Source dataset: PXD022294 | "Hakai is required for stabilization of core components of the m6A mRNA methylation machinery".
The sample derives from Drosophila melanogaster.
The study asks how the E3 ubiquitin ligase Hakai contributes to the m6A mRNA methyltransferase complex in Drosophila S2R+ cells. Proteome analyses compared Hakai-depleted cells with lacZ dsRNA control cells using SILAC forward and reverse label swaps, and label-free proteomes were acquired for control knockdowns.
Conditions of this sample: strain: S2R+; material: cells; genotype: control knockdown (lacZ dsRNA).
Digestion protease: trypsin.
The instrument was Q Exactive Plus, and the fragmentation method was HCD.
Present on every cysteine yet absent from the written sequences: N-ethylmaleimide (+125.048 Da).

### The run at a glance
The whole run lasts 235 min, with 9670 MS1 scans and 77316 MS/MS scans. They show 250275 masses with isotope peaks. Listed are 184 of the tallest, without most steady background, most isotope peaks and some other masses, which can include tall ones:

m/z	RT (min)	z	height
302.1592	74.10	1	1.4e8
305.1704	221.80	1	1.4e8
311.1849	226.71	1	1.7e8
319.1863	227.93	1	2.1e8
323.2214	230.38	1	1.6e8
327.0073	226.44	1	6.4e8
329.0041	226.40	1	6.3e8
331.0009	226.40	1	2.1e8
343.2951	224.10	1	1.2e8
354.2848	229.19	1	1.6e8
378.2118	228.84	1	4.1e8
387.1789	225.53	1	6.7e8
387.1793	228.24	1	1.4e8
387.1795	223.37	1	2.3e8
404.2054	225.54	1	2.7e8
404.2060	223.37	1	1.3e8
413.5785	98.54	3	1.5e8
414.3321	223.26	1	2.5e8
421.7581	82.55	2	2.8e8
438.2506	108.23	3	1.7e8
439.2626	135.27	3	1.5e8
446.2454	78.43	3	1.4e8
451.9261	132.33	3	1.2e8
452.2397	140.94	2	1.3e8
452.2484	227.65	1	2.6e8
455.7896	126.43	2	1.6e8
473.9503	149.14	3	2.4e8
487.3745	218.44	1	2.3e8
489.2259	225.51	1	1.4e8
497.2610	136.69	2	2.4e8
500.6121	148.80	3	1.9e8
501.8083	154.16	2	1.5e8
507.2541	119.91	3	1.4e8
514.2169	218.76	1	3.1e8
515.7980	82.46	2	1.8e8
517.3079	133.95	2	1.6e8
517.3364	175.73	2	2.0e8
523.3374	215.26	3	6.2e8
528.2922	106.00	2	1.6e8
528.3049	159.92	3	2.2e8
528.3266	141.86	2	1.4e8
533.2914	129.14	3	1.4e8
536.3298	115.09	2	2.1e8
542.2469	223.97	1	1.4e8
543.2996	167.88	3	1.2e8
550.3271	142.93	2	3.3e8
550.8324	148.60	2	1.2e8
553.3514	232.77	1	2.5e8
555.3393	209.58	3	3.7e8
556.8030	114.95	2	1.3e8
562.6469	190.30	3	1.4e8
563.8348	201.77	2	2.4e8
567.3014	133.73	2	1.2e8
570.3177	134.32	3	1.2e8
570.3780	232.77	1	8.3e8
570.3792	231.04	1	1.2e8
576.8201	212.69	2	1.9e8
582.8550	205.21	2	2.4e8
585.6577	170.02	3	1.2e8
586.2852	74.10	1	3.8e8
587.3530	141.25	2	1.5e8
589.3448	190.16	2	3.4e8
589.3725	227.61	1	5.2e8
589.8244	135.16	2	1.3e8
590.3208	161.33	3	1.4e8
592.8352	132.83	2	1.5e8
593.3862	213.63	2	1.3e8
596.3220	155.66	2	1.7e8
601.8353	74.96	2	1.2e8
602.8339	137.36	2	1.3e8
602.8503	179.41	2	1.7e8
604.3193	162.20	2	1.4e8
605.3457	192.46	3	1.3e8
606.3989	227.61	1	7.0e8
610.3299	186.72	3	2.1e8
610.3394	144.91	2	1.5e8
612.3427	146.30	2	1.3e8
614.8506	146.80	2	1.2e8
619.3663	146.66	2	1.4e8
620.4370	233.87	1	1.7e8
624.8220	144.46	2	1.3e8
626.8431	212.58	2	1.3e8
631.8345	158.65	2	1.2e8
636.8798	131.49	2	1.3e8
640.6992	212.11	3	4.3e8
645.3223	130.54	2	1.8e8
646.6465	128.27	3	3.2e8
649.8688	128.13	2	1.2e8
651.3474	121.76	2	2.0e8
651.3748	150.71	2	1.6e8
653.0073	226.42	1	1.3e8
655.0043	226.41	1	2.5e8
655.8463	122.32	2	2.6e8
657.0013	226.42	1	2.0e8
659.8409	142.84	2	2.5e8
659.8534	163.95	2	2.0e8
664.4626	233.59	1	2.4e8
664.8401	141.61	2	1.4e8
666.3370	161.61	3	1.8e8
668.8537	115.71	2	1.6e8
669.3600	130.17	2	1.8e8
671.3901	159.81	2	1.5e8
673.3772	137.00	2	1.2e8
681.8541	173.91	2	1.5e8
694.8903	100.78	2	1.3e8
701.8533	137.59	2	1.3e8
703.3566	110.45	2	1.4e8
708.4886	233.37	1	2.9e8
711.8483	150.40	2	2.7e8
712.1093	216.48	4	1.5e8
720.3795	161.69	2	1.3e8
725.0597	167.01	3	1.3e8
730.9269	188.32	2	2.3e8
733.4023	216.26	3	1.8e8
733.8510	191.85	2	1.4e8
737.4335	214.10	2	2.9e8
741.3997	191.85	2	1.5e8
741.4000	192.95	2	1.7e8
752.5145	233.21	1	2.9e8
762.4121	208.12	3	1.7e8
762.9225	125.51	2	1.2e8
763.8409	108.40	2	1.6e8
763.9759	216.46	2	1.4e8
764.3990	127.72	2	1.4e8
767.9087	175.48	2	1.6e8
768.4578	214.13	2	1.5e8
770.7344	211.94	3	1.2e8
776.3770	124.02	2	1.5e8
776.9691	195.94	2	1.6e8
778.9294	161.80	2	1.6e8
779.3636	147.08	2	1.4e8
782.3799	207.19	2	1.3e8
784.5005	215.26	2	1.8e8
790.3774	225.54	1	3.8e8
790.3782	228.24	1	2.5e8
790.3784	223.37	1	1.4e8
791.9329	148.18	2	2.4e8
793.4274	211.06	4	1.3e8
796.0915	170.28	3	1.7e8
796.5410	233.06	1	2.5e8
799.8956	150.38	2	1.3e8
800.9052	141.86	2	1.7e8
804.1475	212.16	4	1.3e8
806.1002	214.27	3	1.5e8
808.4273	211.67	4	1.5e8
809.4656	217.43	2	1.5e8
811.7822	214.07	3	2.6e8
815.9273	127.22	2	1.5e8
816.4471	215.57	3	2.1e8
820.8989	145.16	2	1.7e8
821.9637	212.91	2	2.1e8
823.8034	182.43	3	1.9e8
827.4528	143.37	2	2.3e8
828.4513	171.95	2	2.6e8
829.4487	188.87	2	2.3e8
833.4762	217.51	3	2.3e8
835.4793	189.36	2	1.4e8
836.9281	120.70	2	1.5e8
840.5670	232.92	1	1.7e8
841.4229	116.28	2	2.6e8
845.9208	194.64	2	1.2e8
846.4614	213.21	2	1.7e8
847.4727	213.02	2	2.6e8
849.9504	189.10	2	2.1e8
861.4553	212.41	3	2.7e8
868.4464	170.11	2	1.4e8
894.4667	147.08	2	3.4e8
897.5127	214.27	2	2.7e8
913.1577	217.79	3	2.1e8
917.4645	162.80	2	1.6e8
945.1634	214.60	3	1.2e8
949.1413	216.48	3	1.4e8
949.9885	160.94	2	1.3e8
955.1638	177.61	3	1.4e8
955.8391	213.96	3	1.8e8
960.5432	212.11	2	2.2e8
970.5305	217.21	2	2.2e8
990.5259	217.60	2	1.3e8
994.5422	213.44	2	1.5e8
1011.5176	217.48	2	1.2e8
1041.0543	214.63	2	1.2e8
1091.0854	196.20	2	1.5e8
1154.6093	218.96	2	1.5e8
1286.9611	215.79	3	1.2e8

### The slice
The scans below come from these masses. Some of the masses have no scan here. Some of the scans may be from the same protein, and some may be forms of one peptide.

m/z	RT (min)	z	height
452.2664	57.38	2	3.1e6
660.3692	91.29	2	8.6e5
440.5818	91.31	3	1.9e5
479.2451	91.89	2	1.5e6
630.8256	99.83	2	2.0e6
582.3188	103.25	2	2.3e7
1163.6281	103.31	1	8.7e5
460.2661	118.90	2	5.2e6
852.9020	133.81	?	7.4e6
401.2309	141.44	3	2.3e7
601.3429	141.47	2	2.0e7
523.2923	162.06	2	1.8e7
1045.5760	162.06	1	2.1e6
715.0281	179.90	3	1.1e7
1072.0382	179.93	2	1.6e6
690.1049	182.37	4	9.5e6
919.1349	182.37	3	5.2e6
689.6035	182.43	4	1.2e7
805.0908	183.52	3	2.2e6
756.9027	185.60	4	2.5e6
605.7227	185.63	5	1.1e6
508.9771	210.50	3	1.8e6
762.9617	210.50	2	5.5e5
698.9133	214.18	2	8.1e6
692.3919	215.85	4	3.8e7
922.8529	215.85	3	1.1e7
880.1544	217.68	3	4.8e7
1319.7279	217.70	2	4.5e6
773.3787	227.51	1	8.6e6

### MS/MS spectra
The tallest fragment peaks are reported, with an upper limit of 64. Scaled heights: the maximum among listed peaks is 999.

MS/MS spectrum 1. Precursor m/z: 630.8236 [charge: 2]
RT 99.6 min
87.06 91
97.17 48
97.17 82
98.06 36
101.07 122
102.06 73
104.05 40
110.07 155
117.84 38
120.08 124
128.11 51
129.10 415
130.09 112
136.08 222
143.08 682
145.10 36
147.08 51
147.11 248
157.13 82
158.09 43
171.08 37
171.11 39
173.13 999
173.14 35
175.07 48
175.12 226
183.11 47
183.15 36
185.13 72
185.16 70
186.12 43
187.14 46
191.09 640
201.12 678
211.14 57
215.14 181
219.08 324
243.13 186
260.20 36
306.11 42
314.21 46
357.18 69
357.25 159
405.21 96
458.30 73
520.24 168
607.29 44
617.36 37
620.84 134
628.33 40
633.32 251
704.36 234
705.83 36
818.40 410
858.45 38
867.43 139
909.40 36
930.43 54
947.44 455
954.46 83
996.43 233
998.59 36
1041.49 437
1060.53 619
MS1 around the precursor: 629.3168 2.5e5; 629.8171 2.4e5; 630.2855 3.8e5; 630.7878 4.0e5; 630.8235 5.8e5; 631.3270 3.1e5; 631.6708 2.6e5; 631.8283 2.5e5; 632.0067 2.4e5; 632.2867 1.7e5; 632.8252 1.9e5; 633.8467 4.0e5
Peak assignments:
175.12: y1 +R
405.21: y3 +TE
520.24: y4 +D
633.32: y5 +L
704.36: y6 +A
818.40: y7 +N
947.44: y8 +E
1060.53: y9 +I
201.12: b2 +TV
314.21: b3 +I
628.33: b6 +ENA
158.09: y1-NH3
183.11: b2-H2O
173.13: a2
157.13: AL-CO internal
185.13: AL internal
215.14: IE-CO internal
243.13: IE internal
357.18: IEN internal
87.06: imm(N)
102.06: imm(E)
Match: TVIENALDTER (99%)
From: Protein unc-13 homolog 4B (stac, Q9VBY8)

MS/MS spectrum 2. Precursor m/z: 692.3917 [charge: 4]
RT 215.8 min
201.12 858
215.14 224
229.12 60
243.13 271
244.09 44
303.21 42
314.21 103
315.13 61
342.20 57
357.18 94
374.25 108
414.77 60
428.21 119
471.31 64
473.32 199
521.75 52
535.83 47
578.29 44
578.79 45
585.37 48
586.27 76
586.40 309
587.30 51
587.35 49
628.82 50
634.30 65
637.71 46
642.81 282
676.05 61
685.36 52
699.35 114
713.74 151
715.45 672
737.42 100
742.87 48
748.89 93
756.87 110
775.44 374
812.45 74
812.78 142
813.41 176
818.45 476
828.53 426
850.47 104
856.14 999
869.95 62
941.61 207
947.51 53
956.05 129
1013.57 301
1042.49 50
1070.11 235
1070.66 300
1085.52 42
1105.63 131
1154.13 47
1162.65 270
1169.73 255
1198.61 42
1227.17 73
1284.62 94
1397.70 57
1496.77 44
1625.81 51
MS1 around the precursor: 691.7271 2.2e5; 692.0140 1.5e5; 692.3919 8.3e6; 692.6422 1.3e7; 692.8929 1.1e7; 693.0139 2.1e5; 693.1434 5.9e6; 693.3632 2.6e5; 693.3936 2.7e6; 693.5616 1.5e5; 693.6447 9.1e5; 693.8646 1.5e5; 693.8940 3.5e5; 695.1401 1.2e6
Peak assignments:
303.21: y2 +RK
374.25: y3 +A
473.32: y4 +V
586.40: y5 +I
715.45: y6 +E
828.53: y7 +I
414.77: y7²⁺
941.61: y8 +L
471.31: y8²⁺
1070.66: y9 +E
535.83: y9²⁺
1169.73: y10 +V
585.37: y10²⁺
956.05: y16²⁺
637.71: y16³⁺
1013.57: y17²⁺ +D
676.05: y17³⁺
1070.11: y18²⁺ +L
713.74: y18³⁺
1105.63: y19²⁺ +A
737.42: y19³⁺
1162.65: y20²⁺ +N
775.44: y20³⁺
1227.17: y21²⁺ +E
818.45: y21³⁺
856.14: y22³⁺ +I
201.12: b2 +TV
314.21: b3 +I
742.87: b13²⁺
1154.13: y20-NH3²⁺
215.14: IE-CO internal
229.12: LD internal
243.13: IE internal
244.09: EN internal
315.13: ENA internal
342.20: VIE internal
357.18: IEN internal
428.21: IENA internal
Match: TVIENALDTERNQIVELIEIVARK (99%)
From: Protein unc-13 homolog 4B (stac, Q9VBY8)

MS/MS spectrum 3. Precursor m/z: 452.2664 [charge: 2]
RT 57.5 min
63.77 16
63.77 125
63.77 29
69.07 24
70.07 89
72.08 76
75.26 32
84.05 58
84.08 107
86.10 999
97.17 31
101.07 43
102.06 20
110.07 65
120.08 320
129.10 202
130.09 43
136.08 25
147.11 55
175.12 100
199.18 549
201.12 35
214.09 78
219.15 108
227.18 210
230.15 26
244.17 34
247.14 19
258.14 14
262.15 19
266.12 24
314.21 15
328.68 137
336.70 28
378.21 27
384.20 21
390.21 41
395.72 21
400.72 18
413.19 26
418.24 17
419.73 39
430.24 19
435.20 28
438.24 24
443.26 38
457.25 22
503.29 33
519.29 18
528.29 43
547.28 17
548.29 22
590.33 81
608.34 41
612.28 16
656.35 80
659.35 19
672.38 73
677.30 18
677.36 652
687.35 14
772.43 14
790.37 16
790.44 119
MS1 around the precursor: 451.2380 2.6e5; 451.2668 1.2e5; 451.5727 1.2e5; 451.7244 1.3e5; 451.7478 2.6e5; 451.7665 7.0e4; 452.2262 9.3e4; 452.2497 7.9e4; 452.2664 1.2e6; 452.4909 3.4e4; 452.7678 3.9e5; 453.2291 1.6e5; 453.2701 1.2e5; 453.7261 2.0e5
Peak assignments:
175.12: y1 +R
262.15: y2 +S
390.21: y3 +Q
503.29: y4 +I
590.33: y5 +S
677.36: y6 +S
790.44: y7 +L
395.72: y7²⁺
227.18: b2 +IL
314.21: b3 +S
659.35: y6-H2O
772.43: y7-H2O
199.18: a2
443.26: parent-H2O²⁺
201.12: LS internal
84.05: imm(Q-NH3)
86.10: imm(L/I)
101.07: imm(Q)
Match: ILSSIQSR (99%)
From: Protein unc-13 homolog 4B (stac, Q9VBY8)

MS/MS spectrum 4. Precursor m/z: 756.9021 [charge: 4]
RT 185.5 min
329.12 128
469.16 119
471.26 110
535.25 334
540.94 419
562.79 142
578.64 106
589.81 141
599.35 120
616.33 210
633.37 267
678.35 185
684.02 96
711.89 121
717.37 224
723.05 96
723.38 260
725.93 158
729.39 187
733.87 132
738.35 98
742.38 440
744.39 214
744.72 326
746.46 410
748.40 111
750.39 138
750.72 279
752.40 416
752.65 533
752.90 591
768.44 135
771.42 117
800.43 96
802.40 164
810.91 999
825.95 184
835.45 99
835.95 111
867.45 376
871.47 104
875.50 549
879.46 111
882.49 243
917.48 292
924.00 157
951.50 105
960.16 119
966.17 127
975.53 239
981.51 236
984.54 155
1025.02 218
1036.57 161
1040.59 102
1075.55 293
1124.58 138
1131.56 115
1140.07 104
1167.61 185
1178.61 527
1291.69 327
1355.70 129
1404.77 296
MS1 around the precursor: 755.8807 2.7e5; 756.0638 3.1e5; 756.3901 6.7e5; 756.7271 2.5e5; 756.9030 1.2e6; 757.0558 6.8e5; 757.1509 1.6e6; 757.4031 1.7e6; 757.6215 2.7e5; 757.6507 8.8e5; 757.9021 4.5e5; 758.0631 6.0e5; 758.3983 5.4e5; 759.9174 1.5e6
Peak assignments:
1355.70: y10
678.35: y10²⁺
742.38: y11²⁺ +Q
810.91: y12²⁺ +H
540.94: y12³⁺
867.45: y13²⁺ +I
578.64: y13³⁺
924.00: y14²⁺ +L
616.33: y14³⁺
981.51: y15²⁺ +D
1025.02: y16²⁺ +S
1075.55: y17²⁺ +T
717.37: y17³⁺
1140.07: y18²⁺ +E
633.37: b5
746.46: b6 +L
875.50: b7 +E
1178.61: b10 +TSD
589.81: b10²⁺
1291.69: b11 +L
1404.77: b12 +I
771.42: b13²⁺ +H
835.45: b14²⁺ +Q
879.46: b21³⁺
917.48: b22³⁺ +N
960.16: b23³⁺ +Q
733.87: y11-NH3²⁺
802.40: y12-NH3²⁺
1131.56: y18-NH3²⁺
752.40: parent-H2O⁴⁺
752.65: parent-NH3⁴⁺
752.90: parent-NH3⁴⁺+i
835.95: b14²⁺+i
Match: LRLYSLETSDLIHQYYLERLENQK (99%)
From: Protein unc-13 homolog 4B (stac, Q9VBY8)

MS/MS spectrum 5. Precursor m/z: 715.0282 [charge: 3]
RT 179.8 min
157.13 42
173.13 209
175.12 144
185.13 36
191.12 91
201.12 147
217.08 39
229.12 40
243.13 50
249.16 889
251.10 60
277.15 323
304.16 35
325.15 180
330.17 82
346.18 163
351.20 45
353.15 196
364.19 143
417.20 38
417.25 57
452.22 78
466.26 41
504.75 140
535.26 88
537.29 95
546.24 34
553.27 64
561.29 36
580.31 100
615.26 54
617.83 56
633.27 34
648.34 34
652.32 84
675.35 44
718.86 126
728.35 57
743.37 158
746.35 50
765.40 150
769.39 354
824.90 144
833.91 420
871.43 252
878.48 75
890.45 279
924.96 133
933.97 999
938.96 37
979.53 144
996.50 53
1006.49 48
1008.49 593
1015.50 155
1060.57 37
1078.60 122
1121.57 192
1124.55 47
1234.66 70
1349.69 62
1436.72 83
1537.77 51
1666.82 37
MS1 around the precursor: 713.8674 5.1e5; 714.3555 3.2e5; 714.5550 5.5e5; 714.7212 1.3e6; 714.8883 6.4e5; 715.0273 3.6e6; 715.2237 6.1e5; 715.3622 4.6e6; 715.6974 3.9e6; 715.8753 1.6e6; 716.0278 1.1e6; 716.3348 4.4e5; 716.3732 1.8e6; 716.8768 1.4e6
Peak assignments:
175.12: y1 +R
304.16: y2 +E
417.25: y3 +L
580.31: y4 +Y
743.37: y5 +Y
871.43: y6 +Q
1008.49: y7 +H
504.75: y7²⁺
1121.57: y8 +I
561.29: y8²⁺
1234.66: y9 +L
617.83: y9²⁺
1349.69: y10 +D
675.35: y10²⁺
1436.72: y11 +S
718.86: y11²⁺
1537.77: y12 +T
769.39: y12²⁺
1666.82: y13 +E
833.91: y13²⁺
890.45: y14²⁺ +L
933.97: y15²⁺ +S
1015.50: y16²⁺ +Y
277.15: b2 +LY
364.19: b3 +S
824.90: y13-H2O²⁺
924.96: y15-H2O²⁺
1006.49: y16-H2O²⁺
346.18: b3-H2O
249.16: a2
173.13: SL-CO internal
201.12: SL internal
229.12: DL internal
243.13: LE internal
251.10: YS internal
330.17: SLE internal
417.20: TSDL internal
Match: LYSLETSDLIHQYYLER (99%)
From: Protein unc-13 homolog 4B (stac, Q9VBY8)

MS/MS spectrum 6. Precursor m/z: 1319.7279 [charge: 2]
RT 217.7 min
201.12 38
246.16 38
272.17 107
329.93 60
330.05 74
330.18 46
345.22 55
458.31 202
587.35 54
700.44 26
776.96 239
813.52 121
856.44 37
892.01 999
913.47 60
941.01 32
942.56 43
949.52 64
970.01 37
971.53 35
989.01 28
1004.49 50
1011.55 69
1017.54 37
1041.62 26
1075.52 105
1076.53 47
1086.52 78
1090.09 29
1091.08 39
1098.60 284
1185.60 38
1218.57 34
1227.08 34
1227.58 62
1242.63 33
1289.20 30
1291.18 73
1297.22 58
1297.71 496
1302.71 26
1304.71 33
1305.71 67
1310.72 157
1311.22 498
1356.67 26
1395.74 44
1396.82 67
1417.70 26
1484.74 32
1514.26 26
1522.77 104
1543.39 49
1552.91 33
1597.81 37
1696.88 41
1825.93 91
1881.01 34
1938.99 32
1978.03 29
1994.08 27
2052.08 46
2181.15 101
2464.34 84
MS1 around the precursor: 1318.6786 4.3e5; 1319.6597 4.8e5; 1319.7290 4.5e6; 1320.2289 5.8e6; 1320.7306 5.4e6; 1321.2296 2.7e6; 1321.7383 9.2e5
Compared with scan 2, this peptide measures about 128.10 Da lighter. Recurring here: scan 2's b2. Shifted by that mass: that scan's y3 to 246.16 (y2 here), y4 to 345.22 (y3 here), y5 to 458.31 (y4 here), y6 to 587.35 (y5 here), y7 to 700.44 (y6 here).
Peak assignments:
246.16: y2 +AR
345.22: y3 +V
458.31: y4 +I
587.35: y5 +E
700.44: y6 +I
813.52: y7 +L
942.56: y8 +E
1041.62: y9 +V
1396.82: y12 +NQI
1552.91: y13 +R
776.96: y13²⁺
892.01: y15²⁺ +TE
949.52: y16²⁺ +D
1098.60: y19²⁺ +NAL
201.12: b2 +TV
856.44: b8
1086.52: b10 +TE
1242.63: b11 +R
1356.67: b12 +N
1484.74: b13 +Q
1597.81: b14 +I
1696.88: b15 +V
1825.93: b16 +E
913.47: b16²⁺
1938.99: b17 +L
970.01: b17²⁺
2052.08: b18 +I
2181.15: b19 +E
1091.08: b19²⁺
2464.34: b22 +IVA
1881.01: y16-NH3
941.01: y16-NH3²⁺
1994.08: y17-NH3
1090.09: y19-NH3²⁺
1017.54: b18-H2O²⁺
1310.72: parent-H2O²⁺
1311.22: parent-NH3²⁺
Match: TVIENALDTERNQIVELIEIVAR (99%)
From: Protein unc-13 homolog 4B (stac, Q9VBY8)

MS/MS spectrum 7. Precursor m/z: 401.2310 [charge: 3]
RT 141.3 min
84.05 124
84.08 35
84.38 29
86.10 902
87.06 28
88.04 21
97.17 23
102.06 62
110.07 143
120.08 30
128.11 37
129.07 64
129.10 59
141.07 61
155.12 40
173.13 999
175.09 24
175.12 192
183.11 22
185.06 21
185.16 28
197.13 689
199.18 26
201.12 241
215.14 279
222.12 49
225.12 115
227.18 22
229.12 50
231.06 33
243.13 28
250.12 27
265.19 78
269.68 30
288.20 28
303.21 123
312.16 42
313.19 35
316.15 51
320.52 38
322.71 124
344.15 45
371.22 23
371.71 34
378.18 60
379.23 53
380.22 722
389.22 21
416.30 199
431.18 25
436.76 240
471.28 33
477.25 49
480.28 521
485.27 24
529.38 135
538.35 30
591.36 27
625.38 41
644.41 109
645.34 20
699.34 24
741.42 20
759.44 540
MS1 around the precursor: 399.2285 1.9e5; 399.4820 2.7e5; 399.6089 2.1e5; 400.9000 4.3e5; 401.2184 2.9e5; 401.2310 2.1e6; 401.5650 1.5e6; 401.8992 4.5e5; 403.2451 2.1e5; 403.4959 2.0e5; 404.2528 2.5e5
Peak assignments:
175.12: y1 +R
303.21: y2 +K
416.30: y3 +I
529.38: y4 +I
265.19: y4²⁺
644.41: y5 +D
322.71: y5²⁺
759.44: y6 +D
380.22: y6²⁺
436.76: y7²⁺ +I
480.28: y8²⁺ +S
320.52: y8³⁺
243.13: b2 +EL
741.42: y6-H2O
371.22: y6-H2O²⁺
371.71: y6-NH3²⁺
471.28: y8-H2O²⁺
225.12: b2-H2O
312.16: b3-H2O
102.06: a1
215.14: a2
173.13: LS-CO internal
183.11: LS-H2O internal
199.18: II-CO internal
201.12: LS internal
227.18: II internal
229.12: ID internal
231.06: DD internal
316.15: SID internal
344.15: IDD internal
431.18: SIDD internal
84.05: imm(E-H2O)
84.08: imm(K-NH3)
86.10: imm(L/I)
88.04: imm(D)
Match: ELSIDDIIKR (99%)
From: Protein unc-13 homolog 4B (stac, Q9VBY8)

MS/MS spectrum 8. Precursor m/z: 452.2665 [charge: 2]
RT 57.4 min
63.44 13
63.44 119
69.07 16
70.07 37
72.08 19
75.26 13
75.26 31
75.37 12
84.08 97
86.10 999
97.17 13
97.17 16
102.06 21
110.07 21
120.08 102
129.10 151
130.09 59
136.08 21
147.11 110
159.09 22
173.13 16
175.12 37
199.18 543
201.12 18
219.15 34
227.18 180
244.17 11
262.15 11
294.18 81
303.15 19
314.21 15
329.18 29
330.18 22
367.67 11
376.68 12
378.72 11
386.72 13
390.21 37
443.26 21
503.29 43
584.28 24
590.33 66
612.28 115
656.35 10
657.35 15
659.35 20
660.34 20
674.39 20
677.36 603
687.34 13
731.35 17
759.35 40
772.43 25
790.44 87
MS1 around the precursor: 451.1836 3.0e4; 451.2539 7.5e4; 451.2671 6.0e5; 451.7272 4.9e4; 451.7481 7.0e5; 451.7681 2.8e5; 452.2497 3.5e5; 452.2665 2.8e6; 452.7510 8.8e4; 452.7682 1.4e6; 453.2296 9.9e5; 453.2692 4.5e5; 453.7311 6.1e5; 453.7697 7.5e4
The same precursor as scan 3 and at about the same time. Shared peaks include scan 3's b3, y1, y2, y3, y4, y5, y6 and y7.
Peak assignments:
175.12: y1 +R
262.15: y2 +S
390.21: y3 +Q
503.29: y4 +I
590.33: y5 +S
677.36: y6 +S
790.44: y7 +L
227.18: b2 +IL
314.21: b3 +S
659.35: y6-H2O
660.34: y6-NH3
330.18: y6-H2O²⁺
772.43: y7-H2O
386.72: y7-H2O²⁺
199.18: a2
443.26: parent-H2O²⁺
173.13: LS-CO internal
201.12: LS internal
329.18: SIQ internal
86.10: imm(L/I)
Match: ILSSIQSR (99%)
From: Protein unc-13 homolog 4B (stac, Q9VBY8)

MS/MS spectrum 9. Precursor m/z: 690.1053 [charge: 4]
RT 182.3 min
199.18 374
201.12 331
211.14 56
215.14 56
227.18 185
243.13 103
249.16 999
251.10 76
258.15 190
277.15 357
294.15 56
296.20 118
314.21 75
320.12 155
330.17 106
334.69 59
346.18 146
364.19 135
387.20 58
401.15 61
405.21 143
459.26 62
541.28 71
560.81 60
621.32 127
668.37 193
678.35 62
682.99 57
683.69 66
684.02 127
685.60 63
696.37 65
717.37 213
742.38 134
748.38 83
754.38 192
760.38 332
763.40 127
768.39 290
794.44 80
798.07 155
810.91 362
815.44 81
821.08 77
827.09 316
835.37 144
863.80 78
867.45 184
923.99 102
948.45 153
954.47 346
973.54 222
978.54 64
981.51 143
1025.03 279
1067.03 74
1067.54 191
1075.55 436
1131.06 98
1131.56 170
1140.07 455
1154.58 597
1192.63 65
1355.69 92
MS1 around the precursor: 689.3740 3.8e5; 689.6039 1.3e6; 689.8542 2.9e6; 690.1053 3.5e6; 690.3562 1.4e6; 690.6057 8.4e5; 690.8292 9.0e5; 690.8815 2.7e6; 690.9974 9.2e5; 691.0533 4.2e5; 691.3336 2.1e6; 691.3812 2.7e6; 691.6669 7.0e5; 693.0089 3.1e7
Peak assignments:
1192.63: y9
1355.69: y10 +Y
678.35: y10²⁺
742.38: y11²⁺ +Q
810.91: y12²⁺ +H
867.45: y13²⁺ +I
923.99: y14²⁺ +L
981.51: y15²⁺ +D
1025.03: y16²⁺ +S
683.69: y16³⁺
1075.55: y17²⁺ +T
717.37: y17³⁺
1140.07: y18²⁺ +E
760.38: y18³⁺
798.07: y19³⁺ +L
827.09: y20³⁺ +S
277.15: b2 +LY
364.19: b3 +S
258.15: y2-NH3
1067.03: y17-NH3²⁺
1131.06: y18-H2O²⁺
1131.56: y18-NH3²⁺
346.18: b3-H2O
459.26: b4-H2O
249.16: a2
199.18: LI-CO internal
201.12: SL internal
215.14: LE-CO internal
227.18: LI internal
243.13: LE internal
251.10: YS internal
330.17: SLE internal
684.02: y16³⁺+i
1067.54: y17-NH3²⁺+i
Match: LYSLETSDLIHQYYLERLENQK picked at isotope +2 (99%)
From: Protein unc-13 homolog 4B (stac, Q9VBY8)

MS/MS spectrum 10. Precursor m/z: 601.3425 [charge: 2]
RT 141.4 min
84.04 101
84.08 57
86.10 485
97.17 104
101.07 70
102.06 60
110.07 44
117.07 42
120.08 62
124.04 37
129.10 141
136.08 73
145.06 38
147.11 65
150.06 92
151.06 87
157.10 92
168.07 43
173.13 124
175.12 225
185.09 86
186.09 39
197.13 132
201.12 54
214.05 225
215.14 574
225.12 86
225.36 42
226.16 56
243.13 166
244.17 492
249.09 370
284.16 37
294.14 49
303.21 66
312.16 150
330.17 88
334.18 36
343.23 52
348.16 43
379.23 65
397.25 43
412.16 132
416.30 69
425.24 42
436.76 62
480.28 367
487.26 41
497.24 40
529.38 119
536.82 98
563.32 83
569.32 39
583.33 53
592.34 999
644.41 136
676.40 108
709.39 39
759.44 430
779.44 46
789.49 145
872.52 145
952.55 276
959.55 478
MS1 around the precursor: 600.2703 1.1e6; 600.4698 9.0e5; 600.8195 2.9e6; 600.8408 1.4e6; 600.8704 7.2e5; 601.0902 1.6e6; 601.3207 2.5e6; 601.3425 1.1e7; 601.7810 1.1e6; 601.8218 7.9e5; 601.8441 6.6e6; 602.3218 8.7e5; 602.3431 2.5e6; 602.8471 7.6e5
Same neutral mass as scan 7, in a different charge state and at about the same time. Recurring here: scan 7's y1, y2, y3, y4, y5, y6, y7²⁺ and y8²⁺.
Peak assignments:
175.12: y1 +R
303.21: y2 +K
416.30: y3 +I
529.38: y4 +I
644.41: y5 +D
759.44: y6 +D
872.52: y7 +I
436.76: y7²⁺
959.55: y8 +S
480.28: y8²⁺
536.82: y9²⁺ +L
243.13: b2 +EL
330.17: b3 +S
225.12: b2-H2O
312.16: b3-H2O
425.24: b4-H2O
102.06: a1
215.14: a2
592.34: parent-H2O²⁺
173.13: LS-CO internal
201.12: LS internal
84.04: imm(E-H2O)
84.08: imm(K-NH3)
86.10: imm(L/I)
Match: ELSIDDIIKR (99%)
From: Protein unc-13 homolog 4B (stac, Q9VBY8)
Probable second peptide in the scan: TM(ox)YLLGYVPK, charge 2, m/z 600.82; its peaks: y1 147.11, y2 244.17, b2 249.09, y3 343.23, b3 412.16, y5 563.32, y6 676.40, y7 789.49, y8 952.55

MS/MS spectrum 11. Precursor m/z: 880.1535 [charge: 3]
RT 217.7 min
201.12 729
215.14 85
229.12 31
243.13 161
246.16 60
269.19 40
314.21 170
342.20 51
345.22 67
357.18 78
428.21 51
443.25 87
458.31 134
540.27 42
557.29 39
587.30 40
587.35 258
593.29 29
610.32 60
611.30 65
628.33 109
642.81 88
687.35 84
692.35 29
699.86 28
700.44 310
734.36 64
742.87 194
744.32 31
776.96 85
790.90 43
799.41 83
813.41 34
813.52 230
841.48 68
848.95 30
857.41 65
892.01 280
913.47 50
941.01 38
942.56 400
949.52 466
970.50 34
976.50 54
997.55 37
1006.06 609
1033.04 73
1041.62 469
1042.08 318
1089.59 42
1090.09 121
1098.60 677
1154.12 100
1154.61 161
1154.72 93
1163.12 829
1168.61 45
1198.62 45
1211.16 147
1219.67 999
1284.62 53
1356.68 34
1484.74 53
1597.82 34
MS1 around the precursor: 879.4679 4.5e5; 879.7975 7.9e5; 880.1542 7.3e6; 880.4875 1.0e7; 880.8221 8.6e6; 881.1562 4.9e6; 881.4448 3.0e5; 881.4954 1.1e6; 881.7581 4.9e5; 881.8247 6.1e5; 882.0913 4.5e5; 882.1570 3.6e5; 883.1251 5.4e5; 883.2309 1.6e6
Same neutral mass as scan 6, at another charge and at about the same time. Shared peaks include scan 6's y6, y7, y8, y9, y13²⁺, y15²⁺, y16²⁺ and y19²⁺.
Peak assignments:
246.16: y2 +AR
345.22: y3 +V
458.31: y4 +I
587.35: y5 +E
700.44: y6 +I
813.52: y7 +L
942.56: y8 +E
1041.62: y9 +V
1154.72: y10 +I
776.96: y13²⁺ +RNQ
841.48: y14²⁺ +E
892.01: y15²⁺ +T
949.52: y16²⁺ +D
1006.06: y17²⁺ +L
1098.60: y19²⁺ +NA
1163.12: y20²⁺ +E
1219.67: y21²⁺ +I
201.12: b2 +TV
314.21: b3 +I
443.25: b4 +E
557.29: b5 +N
628.33: b6 +A
1356.68: b12
1484.74: b13 +Q
742.87: b13²⁺
1597.82: b14 +I
799.41: b14²⁺
848.95: b15²⁺ +V
913.47: b16²⁺ +E
941.01: y16-NH3²⁺
997.55: y17-NH3²⁺
1089.59: y19-H2O²⁺
1090.09: y19-NH3²⁺
1154.12: y20-H2O²⁺
1154.61: y20-NH3²⁺
1211.16: y21-NH3²⁺
540.27: b5-NH3
610.32: b6-H2O
611.30: b6-NH3
734.36: b13-NH3²⁺
790.90: b14-NH3²⁺
215.14: IE-CO internal
229.12: LD internal
243.13: IE internal
342.20: VIE internal
357.18: IEN internal
428.21: IENA internal
Match: TVIENALDTERNQIVELIEIVAR (99%)
From: Protein unc-13 homolog 4B (stac, Q9VBY8)

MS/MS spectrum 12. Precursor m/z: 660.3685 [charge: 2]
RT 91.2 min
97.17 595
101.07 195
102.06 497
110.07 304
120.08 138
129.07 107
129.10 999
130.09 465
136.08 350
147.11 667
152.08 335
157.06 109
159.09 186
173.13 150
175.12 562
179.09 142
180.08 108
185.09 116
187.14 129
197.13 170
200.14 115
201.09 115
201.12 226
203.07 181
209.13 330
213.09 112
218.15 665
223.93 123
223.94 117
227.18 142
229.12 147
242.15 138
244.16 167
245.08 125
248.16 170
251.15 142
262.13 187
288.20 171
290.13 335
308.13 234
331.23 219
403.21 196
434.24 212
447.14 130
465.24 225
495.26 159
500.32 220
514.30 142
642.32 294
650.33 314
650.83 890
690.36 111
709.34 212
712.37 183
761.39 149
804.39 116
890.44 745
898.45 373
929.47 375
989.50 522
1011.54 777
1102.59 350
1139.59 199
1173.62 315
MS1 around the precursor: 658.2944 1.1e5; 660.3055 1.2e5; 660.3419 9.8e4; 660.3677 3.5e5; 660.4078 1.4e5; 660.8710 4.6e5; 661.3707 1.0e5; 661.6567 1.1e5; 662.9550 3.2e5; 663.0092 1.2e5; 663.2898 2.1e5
Peak assignments:
147.11: y1 +K
218.15: y2 +A
331.23: y3 +L
690.36: b6
761.39: b7 +A
890.44: b8 +E
989.50: b9 +V
495.26: b9²⁺
1102.59: b10 +L
1173.62: b11 +A
129.10: y1-H2O
130.09: y1-NH3
200.14: y2-H2O
201.12: y2-NH3
102.06: imm(E)
136.08: imm(Y)
Match: RYLAEGAEVLAK (99%)
From: Protein unc-13 homolog 4B (stac, Q9VBY8)

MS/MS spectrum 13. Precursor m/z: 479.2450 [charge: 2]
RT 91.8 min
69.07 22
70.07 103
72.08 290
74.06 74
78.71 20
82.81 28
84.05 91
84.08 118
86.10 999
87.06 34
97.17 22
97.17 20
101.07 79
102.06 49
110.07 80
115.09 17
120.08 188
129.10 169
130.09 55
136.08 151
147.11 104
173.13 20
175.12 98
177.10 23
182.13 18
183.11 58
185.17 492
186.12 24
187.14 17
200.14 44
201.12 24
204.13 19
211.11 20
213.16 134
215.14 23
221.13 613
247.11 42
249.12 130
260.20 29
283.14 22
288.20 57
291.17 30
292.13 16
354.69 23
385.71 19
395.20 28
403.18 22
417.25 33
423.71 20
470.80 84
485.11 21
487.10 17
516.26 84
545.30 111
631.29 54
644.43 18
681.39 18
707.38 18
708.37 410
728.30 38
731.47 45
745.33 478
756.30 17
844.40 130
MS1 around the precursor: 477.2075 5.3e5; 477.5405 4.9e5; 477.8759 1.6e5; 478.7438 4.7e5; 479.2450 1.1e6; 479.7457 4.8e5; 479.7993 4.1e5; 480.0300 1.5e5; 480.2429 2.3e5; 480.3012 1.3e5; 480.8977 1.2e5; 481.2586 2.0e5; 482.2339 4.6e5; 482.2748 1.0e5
Peak assignments:
175.12: y1 +R
403.18: y2 +C
516.26: y3 +L
631.29: y4 +D
745.33: y5 +N
844.40: y6 +V
213.16: b2 +IV
728.30: y5-NH3
185.17: a2
72.08: imm(V)
86.10: imm(L/I)
87.06: imm(N)
Match: IVNDLCR (99%)
From: Protein unc-13 homolog 4B (stac, Q9VBY8)

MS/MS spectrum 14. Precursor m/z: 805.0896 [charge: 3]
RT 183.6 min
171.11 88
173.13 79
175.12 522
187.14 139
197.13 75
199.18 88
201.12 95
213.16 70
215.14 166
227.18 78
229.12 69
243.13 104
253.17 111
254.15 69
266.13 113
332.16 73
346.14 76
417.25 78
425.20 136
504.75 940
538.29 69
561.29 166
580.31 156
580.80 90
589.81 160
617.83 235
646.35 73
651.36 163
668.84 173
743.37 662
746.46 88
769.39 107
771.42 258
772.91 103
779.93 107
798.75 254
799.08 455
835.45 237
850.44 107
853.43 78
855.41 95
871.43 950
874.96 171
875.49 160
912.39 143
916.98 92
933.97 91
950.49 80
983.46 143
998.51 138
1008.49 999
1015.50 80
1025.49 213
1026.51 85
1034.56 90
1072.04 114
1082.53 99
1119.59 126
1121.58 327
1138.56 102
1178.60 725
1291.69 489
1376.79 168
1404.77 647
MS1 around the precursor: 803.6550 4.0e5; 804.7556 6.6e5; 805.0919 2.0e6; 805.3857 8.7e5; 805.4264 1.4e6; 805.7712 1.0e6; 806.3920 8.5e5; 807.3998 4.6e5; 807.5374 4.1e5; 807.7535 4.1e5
Peak assignments:
175.12: y1 +R
417.25: y3 +LE
580.31: y4 +Y
743.37: y5 +Y
871.43: y6 +Q
1008.49: y7 +H
504.75: y7²⁺
1121.58: y8 +I
561.29: y8²⁺
617.83: y9²⁺ +L
769.39: y12²⁺ +TSD
933.97: y15²⁺ +SLE
1015.50: y16²⁺ +Y
1072.04: y17²⁺ +L
746.46: b6
875.49: b7 +E
1178.60: b10 +TSD
589.81: b10²⁺
1291.69: b11 +L
646.35: b11²⁺
1404.77: b12 +I
771.42: b13²⁺ +H
835.45: b14²⁺ +Q
916.98: b15²⁺ +Y
998.51: b16²⁺ +Y
853.43: y6-H2O
253.17: b2-NH3
580.80: b10-H2O²⁺
1376.79: a12
798.75: parent-H2O³⁺
799.08: parent-NH3³⁺
173.13: SL-CO internal
199.18: LI-CO internal
201.12: SL internal
215.14: LE-CO internal
227.18: LI internal
229.12: DL internal
243.13: LE internal
266.13: HQ internal
Match: LRLYSLETSDLIHQYYLER picked at isotope +1 (99%)
From: Protein unc-13 homolog 4B (stac, Q9VBY8)

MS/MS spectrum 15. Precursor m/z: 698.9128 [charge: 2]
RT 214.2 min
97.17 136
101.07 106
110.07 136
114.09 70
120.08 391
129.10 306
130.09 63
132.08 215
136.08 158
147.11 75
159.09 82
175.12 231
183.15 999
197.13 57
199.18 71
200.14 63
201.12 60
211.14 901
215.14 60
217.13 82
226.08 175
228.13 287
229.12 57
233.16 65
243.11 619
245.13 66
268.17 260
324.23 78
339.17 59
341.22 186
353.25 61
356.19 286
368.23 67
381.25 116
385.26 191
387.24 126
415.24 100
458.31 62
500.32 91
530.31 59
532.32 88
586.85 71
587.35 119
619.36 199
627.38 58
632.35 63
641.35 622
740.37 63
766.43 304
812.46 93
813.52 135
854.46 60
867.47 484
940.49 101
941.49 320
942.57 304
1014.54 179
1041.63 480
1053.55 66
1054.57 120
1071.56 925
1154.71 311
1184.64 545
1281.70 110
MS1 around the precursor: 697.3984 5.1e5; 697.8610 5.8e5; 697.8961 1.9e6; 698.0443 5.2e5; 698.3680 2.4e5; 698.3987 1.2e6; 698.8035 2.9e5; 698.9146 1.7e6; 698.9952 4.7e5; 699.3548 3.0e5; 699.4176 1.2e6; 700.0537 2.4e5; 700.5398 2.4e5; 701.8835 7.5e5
Relative to scan 11, the neutral mass is about 1241.63 Da lighter. The peaks in common include scan 11's y4, y5, y7, y8, y9 and y10. Shifted by that mass: that scan's b13 to 243.11 (b2 here), b14 to 356.19 (b3 here).
Peak assignments:
175.12: y1 +R
458.31: y4 +IVA
587.35: y5 +E
813.52: y7 +LI
942.57: y8 +E
1041.63: y9 +V
1154.71: y10 +I
243.11: b2 +NQ
356.19: b3 +I
226.08: b2-NH3
339.17: b3-NH3
341.22: QIV internal
101.07: imm(Q)
Match: NQIVELIEIVAR (99%)
From: Protein unc-13 homolog 4B (stac, Q9VBY8)

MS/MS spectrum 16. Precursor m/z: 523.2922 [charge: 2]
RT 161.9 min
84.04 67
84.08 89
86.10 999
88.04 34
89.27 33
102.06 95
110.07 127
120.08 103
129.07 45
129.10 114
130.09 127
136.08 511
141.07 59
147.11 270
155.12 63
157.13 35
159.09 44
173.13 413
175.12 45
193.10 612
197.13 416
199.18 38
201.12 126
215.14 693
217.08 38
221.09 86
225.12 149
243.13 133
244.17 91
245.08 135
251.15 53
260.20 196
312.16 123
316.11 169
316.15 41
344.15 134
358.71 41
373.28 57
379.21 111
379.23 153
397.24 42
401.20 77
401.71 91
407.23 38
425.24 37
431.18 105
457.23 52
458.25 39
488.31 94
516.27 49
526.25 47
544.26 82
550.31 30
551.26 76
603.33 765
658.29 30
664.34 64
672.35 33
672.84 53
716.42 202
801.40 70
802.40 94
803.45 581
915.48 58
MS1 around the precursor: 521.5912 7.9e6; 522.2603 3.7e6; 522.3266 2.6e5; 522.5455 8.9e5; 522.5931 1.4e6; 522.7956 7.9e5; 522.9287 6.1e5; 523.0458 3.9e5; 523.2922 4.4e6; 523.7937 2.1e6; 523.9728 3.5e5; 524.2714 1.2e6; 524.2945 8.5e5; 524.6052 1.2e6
Against scan 10, this peptide measures about 156.10 Da lighter. Shared peaks include scan 10's b2. Shifted by that mass: that scan's y2 to 147.11 (y1 here), y3 to 260.20 (y2 here), y4 to 373.28 (y3 here), y5 to 488.31 (y4 here), y6 to 603.33 (y5 here).
Peak assignments:
147.11: y1 +K
260.20: y2 +I
373.28: y3 +I
488.31: y4 +D
603.33: y5 +D
716.42: y6 +I
358.71: y6²⁺
803.45: y7 +S
243.13: b2 +EL
129.10: y1-H2O
130.09: y1-NH3
225.12: b2-H2O
312.16: b3-H2O
425.24: b4-H2O
102.06: a1
215.14: a2
173.13: LS-CO internal
201.12: LS internal
316.15: SID internal
344.15: IDD internal
431.18: SIDD internal
457.23: IDDI internal
84.04: imm(E-H2O)
84.08: imm(K-NH3)
86.10: imm(L/I)
88.04: imm(D)
Match: ELSIDDIIK (99%)
From: Protein unc-13 homolog 4B (stac, Q9VBY8)

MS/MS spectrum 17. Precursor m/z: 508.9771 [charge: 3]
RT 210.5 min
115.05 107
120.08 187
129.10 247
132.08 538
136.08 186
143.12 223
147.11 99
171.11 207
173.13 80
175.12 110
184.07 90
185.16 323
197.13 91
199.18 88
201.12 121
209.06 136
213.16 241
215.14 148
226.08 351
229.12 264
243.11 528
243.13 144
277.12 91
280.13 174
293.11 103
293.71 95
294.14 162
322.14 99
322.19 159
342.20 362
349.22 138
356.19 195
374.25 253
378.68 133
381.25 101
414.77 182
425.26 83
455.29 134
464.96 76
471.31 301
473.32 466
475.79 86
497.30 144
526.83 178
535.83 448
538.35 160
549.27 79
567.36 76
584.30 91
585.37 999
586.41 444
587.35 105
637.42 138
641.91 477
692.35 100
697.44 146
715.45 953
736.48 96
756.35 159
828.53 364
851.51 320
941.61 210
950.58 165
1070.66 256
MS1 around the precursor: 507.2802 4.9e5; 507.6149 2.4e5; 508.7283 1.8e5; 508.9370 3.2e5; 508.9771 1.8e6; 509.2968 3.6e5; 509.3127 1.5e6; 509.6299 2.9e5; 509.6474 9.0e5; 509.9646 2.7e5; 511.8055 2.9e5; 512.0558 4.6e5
Compared with scan 15, this peptide measures about 128.10 Da heavier. Shared peaks include scan 15's b2 and b3. Moved by the same mass: that scan's y4 to 586.41 (y5 here), y5 to 715.45 (y6 here), y7 to 941.61 (y8 here), y8 to 1070.66 (y9 here).
Peak assignments:
147.11: y1 +K
374.25: y3 +AR
473.32: y4 +V
586.41: y5 +I
293.71: y5²⁺
715.45: y6 +E
828.53: y7 +I
414.77: y7²⁺
941.61: y8 +L
471.31: y8²⁺
1070.66: y9 +E
535.83: y9²⁺
585.37: y10²⁺ +V
641.91: y11²⁺ +I
243.11: b2 +NQ
356.19: b3 +I
584.30: b5 +VE
129.10: y1-H2O
697.44: y6-H2O
349.22: y6-H2O²⁺
526.83: y9-H2O²⁺
226.08: b2-NH3
185.16: IV-CO internal
201.12: VE-CO internal
213.16: IV internal
215.14: EL-CO internal
229.12: VE internal
243.13: EL internal
342.20: IVE internal
455.29: IVEL internal
Match: NQIVELIEIVARK (99%)
From: Protein unc-13 homolog 4B (stac, Q9VBY8)
Probable second peptide in the scan: VAEYLVDVVLHIR, charge 3, m/z 509.30; its peaks: b2 171.11, y1 175.12, y3 425.26, y4 538.35, y5 637.42, y6 736.48, y7 851.51, y8 950.58

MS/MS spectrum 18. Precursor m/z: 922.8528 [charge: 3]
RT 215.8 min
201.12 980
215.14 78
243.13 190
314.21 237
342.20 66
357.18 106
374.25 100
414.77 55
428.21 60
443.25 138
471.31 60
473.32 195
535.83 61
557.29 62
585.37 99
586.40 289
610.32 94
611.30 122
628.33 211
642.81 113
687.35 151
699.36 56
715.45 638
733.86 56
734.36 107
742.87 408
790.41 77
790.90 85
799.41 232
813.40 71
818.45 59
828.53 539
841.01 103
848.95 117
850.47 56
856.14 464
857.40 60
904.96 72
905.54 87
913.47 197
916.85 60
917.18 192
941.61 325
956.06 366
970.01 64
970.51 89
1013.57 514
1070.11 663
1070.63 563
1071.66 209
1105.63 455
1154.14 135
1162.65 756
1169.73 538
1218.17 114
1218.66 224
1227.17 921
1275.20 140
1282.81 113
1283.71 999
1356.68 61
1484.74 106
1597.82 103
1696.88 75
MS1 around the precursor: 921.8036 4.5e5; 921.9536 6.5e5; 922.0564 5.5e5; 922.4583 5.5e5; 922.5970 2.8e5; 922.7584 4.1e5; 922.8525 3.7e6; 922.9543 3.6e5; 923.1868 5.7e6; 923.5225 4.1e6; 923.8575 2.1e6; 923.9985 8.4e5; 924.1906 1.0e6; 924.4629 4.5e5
The same neutral mass as scan 2, at another charge and at about the same time. Recurring here: that scan's y16²⁺, y17²⁺, y18²⁺, y19²⁺, y20²⁺, y21²⁺, y21³⁺ and y22³⁺.
Peak assignments:
374.25: y3 +ARK
473.32: y4 +V
586.40: y5 +I
715.45: y6 +E
828.53: y7 +I
414.77: y7²⁺
941.61: y8 +L
471.31: y8²⁺
535.83: y9²⁺ +E
1169.73: y10 +V
585.37: y10²⁺
1282.81: y11 +I
841.01: y14²⁺ +RNQ
905.54: y15²⁺ +E
956.06: y16²⁺ +T
1013.57: y17²⁺ +D
1070.11: y18²⁺ +L
1105.63: y19²⁺ +A
1162.65: y20²⁺ +N
1227.17: y21²⁺ +E
818.45: y21³⁺
1283.71: y22²⁺ +I
856.14: y22³⁺
201.12: b2 +TV
314.21: b3 +I
443.25: b4 +E
557.29: b5 +N
628.33: b6 +A
1356.68: b12
1484.74: b13 +Q
742.87: b13²⁺
1597.82: b14 +I
799.41: b14²⁺
1696.88: b15 +V
848.95: b15²⁺
913.47: b16²⁺ +E
970.01: b17²⁺ +L
1154.14: y20-NH3²⁺
1218.17: y21-H2O²⁺
1218.66: y21-NH3²⁺
1275.20: y22-NH3²⁺
610.32: b6-H2O
611.30: b6-NH3
733.86: b13-H2O²⁺
734.36: b13-NH3²⁺
790.41: b14-H2O²⁺
790.90: b14-NH3²⁺
904.96: b16-NH3²⁺
916.85: parent-H2O³⁺
917.18: parent-NH3³⁺
215.14: IE-CO internal
243.13: IE internal
342.20: VIE internal
357.18: IEN internal
428.21: IENA internal
970.51: b17²⁺+i
Match: TVIENALDTERNQIVELIEIVARK (99%)
From: Protein unc-13 homolog 4B (stac, Q9VBY8)

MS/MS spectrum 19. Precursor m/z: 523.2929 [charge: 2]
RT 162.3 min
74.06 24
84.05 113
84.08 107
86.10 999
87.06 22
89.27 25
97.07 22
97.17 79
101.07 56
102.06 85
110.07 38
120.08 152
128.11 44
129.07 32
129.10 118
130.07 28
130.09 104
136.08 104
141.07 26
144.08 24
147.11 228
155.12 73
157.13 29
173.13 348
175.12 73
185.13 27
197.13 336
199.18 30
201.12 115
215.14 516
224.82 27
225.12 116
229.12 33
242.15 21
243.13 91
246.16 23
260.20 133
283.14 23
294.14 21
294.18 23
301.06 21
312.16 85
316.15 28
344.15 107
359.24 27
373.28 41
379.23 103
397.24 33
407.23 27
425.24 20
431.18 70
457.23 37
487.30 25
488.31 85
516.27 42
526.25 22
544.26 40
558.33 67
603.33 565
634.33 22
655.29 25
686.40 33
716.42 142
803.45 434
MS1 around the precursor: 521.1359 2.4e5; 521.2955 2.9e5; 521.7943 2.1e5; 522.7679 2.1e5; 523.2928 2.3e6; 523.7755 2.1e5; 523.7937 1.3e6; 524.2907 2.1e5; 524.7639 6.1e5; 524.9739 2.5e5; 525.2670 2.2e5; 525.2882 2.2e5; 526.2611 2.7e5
The same precursor as scan 16 and at about the same time. Recurring here: scan 16's b2, y1, y2, y3, y4, y5, y6 and y7.
Peak assignments:
147.11: y1 +K
260.20: y2 +I
373.28: y3 +I
488.31: y4 +D
603.33: y5 +D
716.42: y6 +I
803.45: y7 +S
243.13: b2 +EL
129.10: y1-H2O
130.09: y1-NH3
225.12: b2-H2O
312.16: b3-H2O
425.24: b4-H2O
655.29: b6-H2O
102.06: a1
215.14: a2
173.13: LS-CO internal
201.12: LS internal
229.12: ID internal
316.15: SID internal
344.15: IDD internal
431.18: SIDD internal
457.23: IDDI internal
84.05: imm(E-H2O)
84.08: imm(K-NH3)
86.10: imm(L/I)
Match: ELSIDDIIK (99%)
From: Protein unc-13 homolog 4B (stac, Q9VBY8)

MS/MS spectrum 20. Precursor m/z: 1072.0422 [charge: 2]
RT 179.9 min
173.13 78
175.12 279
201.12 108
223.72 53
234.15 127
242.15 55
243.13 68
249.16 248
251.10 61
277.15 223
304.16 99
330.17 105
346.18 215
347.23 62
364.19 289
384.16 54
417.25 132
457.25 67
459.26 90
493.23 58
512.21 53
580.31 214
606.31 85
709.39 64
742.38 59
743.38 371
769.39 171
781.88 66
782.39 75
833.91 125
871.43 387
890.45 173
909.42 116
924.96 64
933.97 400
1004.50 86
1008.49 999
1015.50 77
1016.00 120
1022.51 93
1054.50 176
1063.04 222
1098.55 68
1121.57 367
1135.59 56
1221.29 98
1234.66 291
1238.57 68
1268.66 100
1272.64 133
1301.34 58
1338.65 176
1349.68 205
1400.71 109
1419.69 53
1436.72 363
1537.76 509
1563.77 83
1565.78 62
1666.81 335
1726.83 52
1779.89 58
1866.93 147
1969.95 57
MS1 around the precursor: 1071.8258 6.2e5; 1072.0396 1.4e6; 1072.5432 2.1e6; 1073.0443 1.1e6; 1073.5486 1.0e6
Same neutral mass as scan 5, at another charge and at about the same time. The peaks in common include that scan's y11, y12, y12²⁺, y13, y13²⁺, y14²⁺, y15²⁺ and y16²⁺.
Peak assignments:
175.12: y1 +R
304.16: y2 +E
417.25: y3 +L
580.31: y4 +Y
743.38: y5 +Y
871.43: y6 +Q
1008.49: y7 +H
1121.57: y8 +I
1234.66: y9 +L
1349.68: y10 +D
1436.72: y11 +S
1537.76: y12 +T
769.39: y12²⁺
1666.81: y13 +E
833.91: y13²⁺
1779.89: y14 +L
890.45: y14²⁺
1866.93: y15 +S
933.97: y15²⁺
1015.50: y16²⁺ +Y
277.15: b2 +LY
364.19: b3 +S
606.31: b5 +LE
909.42: b8 +TSD
1022.51: b9 +L
1135.59: b10 +I
1272.64: b11 +H
1400.71: b12 +Q
1563.77: b13 +Y
782.39: b13²⁺
1726.83: b14 +Y
1419.69: y11-NH3
924.96: y15-H2O²⁺
346.18: b3-H2O
459.26: b4-H2O
1004.50: b9-H2O
249.16: a2
1063.04: parent-H2O²⁺
173.13: SL-CO internal
201.12: SL internal
243.13: LE internal
251.10: YS internal
330.17: SLE internal
493.23: YSLE internal
1016.00: y16²⁺+i
Match: LYSLETSDLIHQYYLER (99%)
From: Protein unc-13 homolog 4B (stac, Q9VBY8)

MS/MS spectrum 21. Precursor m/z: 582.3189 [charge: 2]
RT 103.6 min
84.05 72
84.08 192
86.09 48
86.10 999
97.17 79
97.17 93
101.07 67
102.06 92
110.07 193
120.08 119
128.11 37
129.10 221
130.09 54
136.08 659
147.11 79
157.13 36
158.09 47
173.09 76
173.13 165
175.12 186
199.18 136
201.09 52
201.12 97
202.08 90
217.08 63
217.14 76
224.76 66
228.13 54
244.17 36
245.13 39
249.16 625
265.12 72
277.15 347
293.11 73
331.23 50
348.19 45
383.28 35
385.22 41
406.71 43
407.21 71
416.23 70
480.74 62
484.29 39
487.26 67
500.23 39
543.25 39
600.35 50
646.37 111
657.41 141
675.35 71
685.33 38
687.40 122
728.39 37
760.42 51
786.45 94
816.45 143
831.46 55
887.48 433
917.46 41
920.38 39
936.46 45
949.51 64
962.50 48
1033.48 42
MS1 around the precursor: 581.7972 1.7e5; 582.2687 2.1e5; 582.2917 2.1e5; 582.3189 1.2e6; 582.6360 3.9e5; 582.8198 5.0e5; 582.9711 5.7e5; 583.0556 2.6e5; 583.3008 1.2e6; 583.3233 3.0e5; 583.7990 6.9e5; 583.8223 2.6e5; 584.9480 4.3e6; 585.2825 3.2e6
Peak assignments:
147.11: y1 +K
331.23: y3 +LA
687.40: y7
816.45: y8 +E
887.48: y9 +A
277.15: b2 +YL
348.19: b3 +A
129.10: y1-H2O
130.09: y1-NH3
201.12: y2-NH3
249.16: a2
173.09: AE-CO internal
201.09: AE internal
84.05: imm(E-H2O)
84.08: imm(K-NH3)
86.10: imm(L/I)
102.06: imm(E)
136.08: imm(Y)
Match: YLAEGAEVLAK (99%)
From: Protein unc-13 homolog 4B (stac, Q9VBY8)

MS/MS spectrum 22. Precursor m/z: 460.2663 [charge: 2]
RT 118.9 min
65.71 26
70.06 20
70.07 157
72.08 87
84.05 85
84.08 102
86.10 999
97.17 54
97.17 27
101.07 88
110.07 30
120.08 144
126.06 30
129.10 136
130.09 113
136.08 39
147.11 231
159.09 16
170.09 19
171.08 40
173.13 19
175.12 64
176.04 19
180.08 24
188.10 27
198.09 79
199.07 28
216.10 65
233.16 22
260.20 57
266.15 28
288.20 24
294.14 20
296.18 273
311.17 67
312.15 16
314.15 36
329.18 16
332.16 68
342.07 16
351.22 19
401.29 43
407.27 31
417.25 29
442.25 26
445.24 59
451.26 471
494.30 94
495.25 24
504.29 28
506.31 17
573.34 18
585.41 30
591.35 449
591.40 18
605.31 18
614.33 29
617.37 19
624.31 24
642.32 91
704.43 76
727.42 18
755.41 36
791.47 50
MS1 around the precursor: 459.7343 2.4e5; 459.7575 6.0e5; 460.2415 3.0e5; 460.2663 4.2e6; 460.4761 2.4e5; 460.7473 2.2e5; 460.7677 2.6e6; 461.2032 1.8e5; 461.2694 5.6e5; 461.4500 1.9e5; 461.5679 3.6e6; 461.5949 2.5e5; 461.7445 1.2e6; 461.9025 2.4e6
Peak assignments:
147.11: y1 +K
260.20: y2 +I
407.27: y3 +F
494.30: y4 +S
591.35: y5 +P
296.18: y5²⁺
704.43: y6 +L
791.47: y7 +S
216.10: b2 +QS
329.18: b3 +L
129.10: y1-H2O
130.09: y1-NH3
573.34: y5-H2O
198.09: b2-H2O
199.07: b2-NH3
311.17: b3-H2O
312.15: b3-NH3
495.25: b5-H2O
642.32: b6-H2O
755.41: b7-H2O
101.07: a1
188.10: a2
451.26: parent-H2O²⁺
314.15: PSF-H2O internal
332.16: PSF internal
445.24: LPSF internal
70.07: imm(P)
84.05: imm(Q-NH3)
84.08: imm(K-NH3)
86.10: imm(L/I)
120.08: imm(F)
Match: QSLPSFIK (99%)
From: Protein unc-13 homolog 4B (stac, Q9VBY8)

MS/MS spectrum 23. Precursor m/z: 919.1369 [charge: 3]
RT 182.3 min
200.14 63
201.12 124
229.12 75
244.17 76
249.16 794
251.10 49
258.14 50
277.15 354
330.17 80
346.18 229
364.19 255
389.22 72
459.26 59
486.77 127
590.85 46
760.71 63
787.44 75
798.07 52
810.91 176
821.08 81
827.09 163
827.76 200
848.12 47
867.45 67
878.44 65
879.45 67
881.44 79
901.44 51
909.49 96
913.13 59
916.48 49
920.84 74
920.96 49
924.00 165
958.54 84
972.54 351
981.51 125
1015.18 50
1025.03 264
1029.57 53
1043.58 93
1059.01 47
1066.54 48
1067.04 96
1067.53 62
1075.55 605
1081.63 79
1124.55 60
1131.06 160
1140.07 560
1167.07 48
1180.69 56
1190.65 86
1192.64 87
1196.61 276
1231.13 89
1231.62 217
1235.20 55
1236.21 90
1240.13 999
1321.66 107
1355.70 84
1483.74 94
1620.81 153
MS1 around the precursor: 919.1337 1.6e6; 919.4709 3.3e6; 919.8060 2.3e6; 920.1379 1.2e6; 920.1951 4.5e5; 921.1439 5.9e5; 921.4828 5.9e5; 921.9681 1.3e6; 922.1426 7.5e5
Compared with scan 4, the neutral mass is about 269.19 Da lighter. Shared peaks include scan 4's y10, y12²⁺, y13²⁺, y14²⁺, y15²⁺, y16²⁺, y17²⁺ and y18²⁺. Moved by the same mass: that scan's b5 to 364.19 (b3 here).
Peak assignments:
389.22: y3 +NQK
787.44: y6 +RLE
916.48: y7 +E
1029.57: y8 +L
1192.64: y9 +Y
1355.70: y10 +Y
1483.74: y11 +Q
1620.81: y12 +H
810.91: y12²⁺
867.45: y13²⁺ +I
924.00: y14²⁺ +L
981.51: y15²⁺ +D
1025.03: y16²⁺ +S
1075.55: y17²⁺ +T
1140.07: y18²⁺ +E
1196.61: y19²⁺ +L
798.07: y19³⁺
1240.13: y20²⁺ +S
827.09: y20³⁺
1321.66: y21²⁺ +Y
881.44: y21³⁺
277.15: b2 +LY
364.19: b3 +S
258.14: y2-NH3
1066.54: y17-H2O²⁺
1067.04: y17-NH3²⁺
1131.06: y18-H2O²⁺
1231.13: y20-H2O²⁺
1231.62: y20-NH3²⁺
346.18: b3-H2O
459.26: b4-H2O
249.16: a2
913.13: parent-H2O³⁺
201.12: SL internal
229.12: DL internal
251.10: YS internal
330.17: SLE internal
Match: LYSLETSDLIHQYYLERLENQK (99%)
From: Protein unc-13 homolog 4B (stac, Q9VBY8)

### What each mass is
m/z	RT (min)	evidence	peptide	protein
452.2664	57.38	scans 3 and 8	ILSSIQSR	stac
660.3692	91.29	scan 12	RYLAEGAEVLAK	stac
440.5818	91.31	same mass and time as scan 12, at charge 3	RYLAEGAEVLAK	stac
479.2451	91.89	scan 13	IVNDLCR	stac
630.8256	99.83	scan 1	TVIENALDTER	stac
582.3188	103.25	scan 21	YLAEGAEVLAK	stac
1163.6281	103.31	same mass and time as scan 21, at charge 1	YLAEGAEVLAK	stac
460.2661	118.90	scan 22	QSLPSFIK	stac
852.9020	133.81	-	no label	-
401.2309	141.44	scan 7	ELSIDDIIKR	stac
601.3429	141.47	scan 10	ELSIDDIIKR	stac
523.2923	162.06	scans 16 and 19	ELSIDDIIK	stac
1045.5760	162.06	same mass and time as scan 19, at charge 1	ELSIDDIIK	stac
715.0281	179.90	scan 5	LYSLETSDLIHQYYLER	stac
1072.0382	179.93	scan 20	LYSLETSDLIHQYYLER	stac
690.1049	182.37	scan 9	LYSLETSDLIHQYYLERLENQK picked at isotope +2	stac
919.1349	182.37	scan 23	LYSLETSDLIHQYYLERLENQK	stac
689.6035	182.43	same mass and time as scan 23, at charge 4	LYSLETSDLIHQYYLERLENQK	stac
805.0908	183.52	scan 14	LRLYSLETSDLIHQYYLER picked at isotope +1	stac
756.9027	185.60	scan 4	LRLYSLETSDLIHQYYLERLENQK	stac
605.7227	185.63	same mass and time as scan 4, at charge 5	LRLYSLETSDLIHQYYLERLENQK	stac
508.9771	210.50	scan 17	NQIVELIEIVARK	stac
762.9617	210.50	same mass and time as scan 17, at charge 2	NQIVELIEIVARK	stac
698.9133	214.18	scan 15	NQIVELIEIVAR	stac
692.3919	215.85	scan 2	TVIENALDTERNQIVELIEIVARK	stac
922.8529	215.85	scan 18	TVIENALDTERNQIVELIEIVARK	stac
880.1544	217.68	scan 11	TVIENALDTERNQIVELIEIVAR	stac
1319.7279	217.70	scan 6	TVIENALDTERNQIVELIEIVAR	stac
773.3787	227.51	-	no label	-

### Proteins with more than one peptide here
- Scans 1, 2, 3, 4, 5, 6, 7, 8, 9, 10, 11, 12, 13, 14, 15, 16, 17, 18, 19, 20, 21, 22 and 23: 16 peptides of Protein unc-13 homolog 4B (stac, Q9VBY8). These scans cover residues 740-746, 790-807, 826-849, 856-867 and 953-984 of its 1153 residues.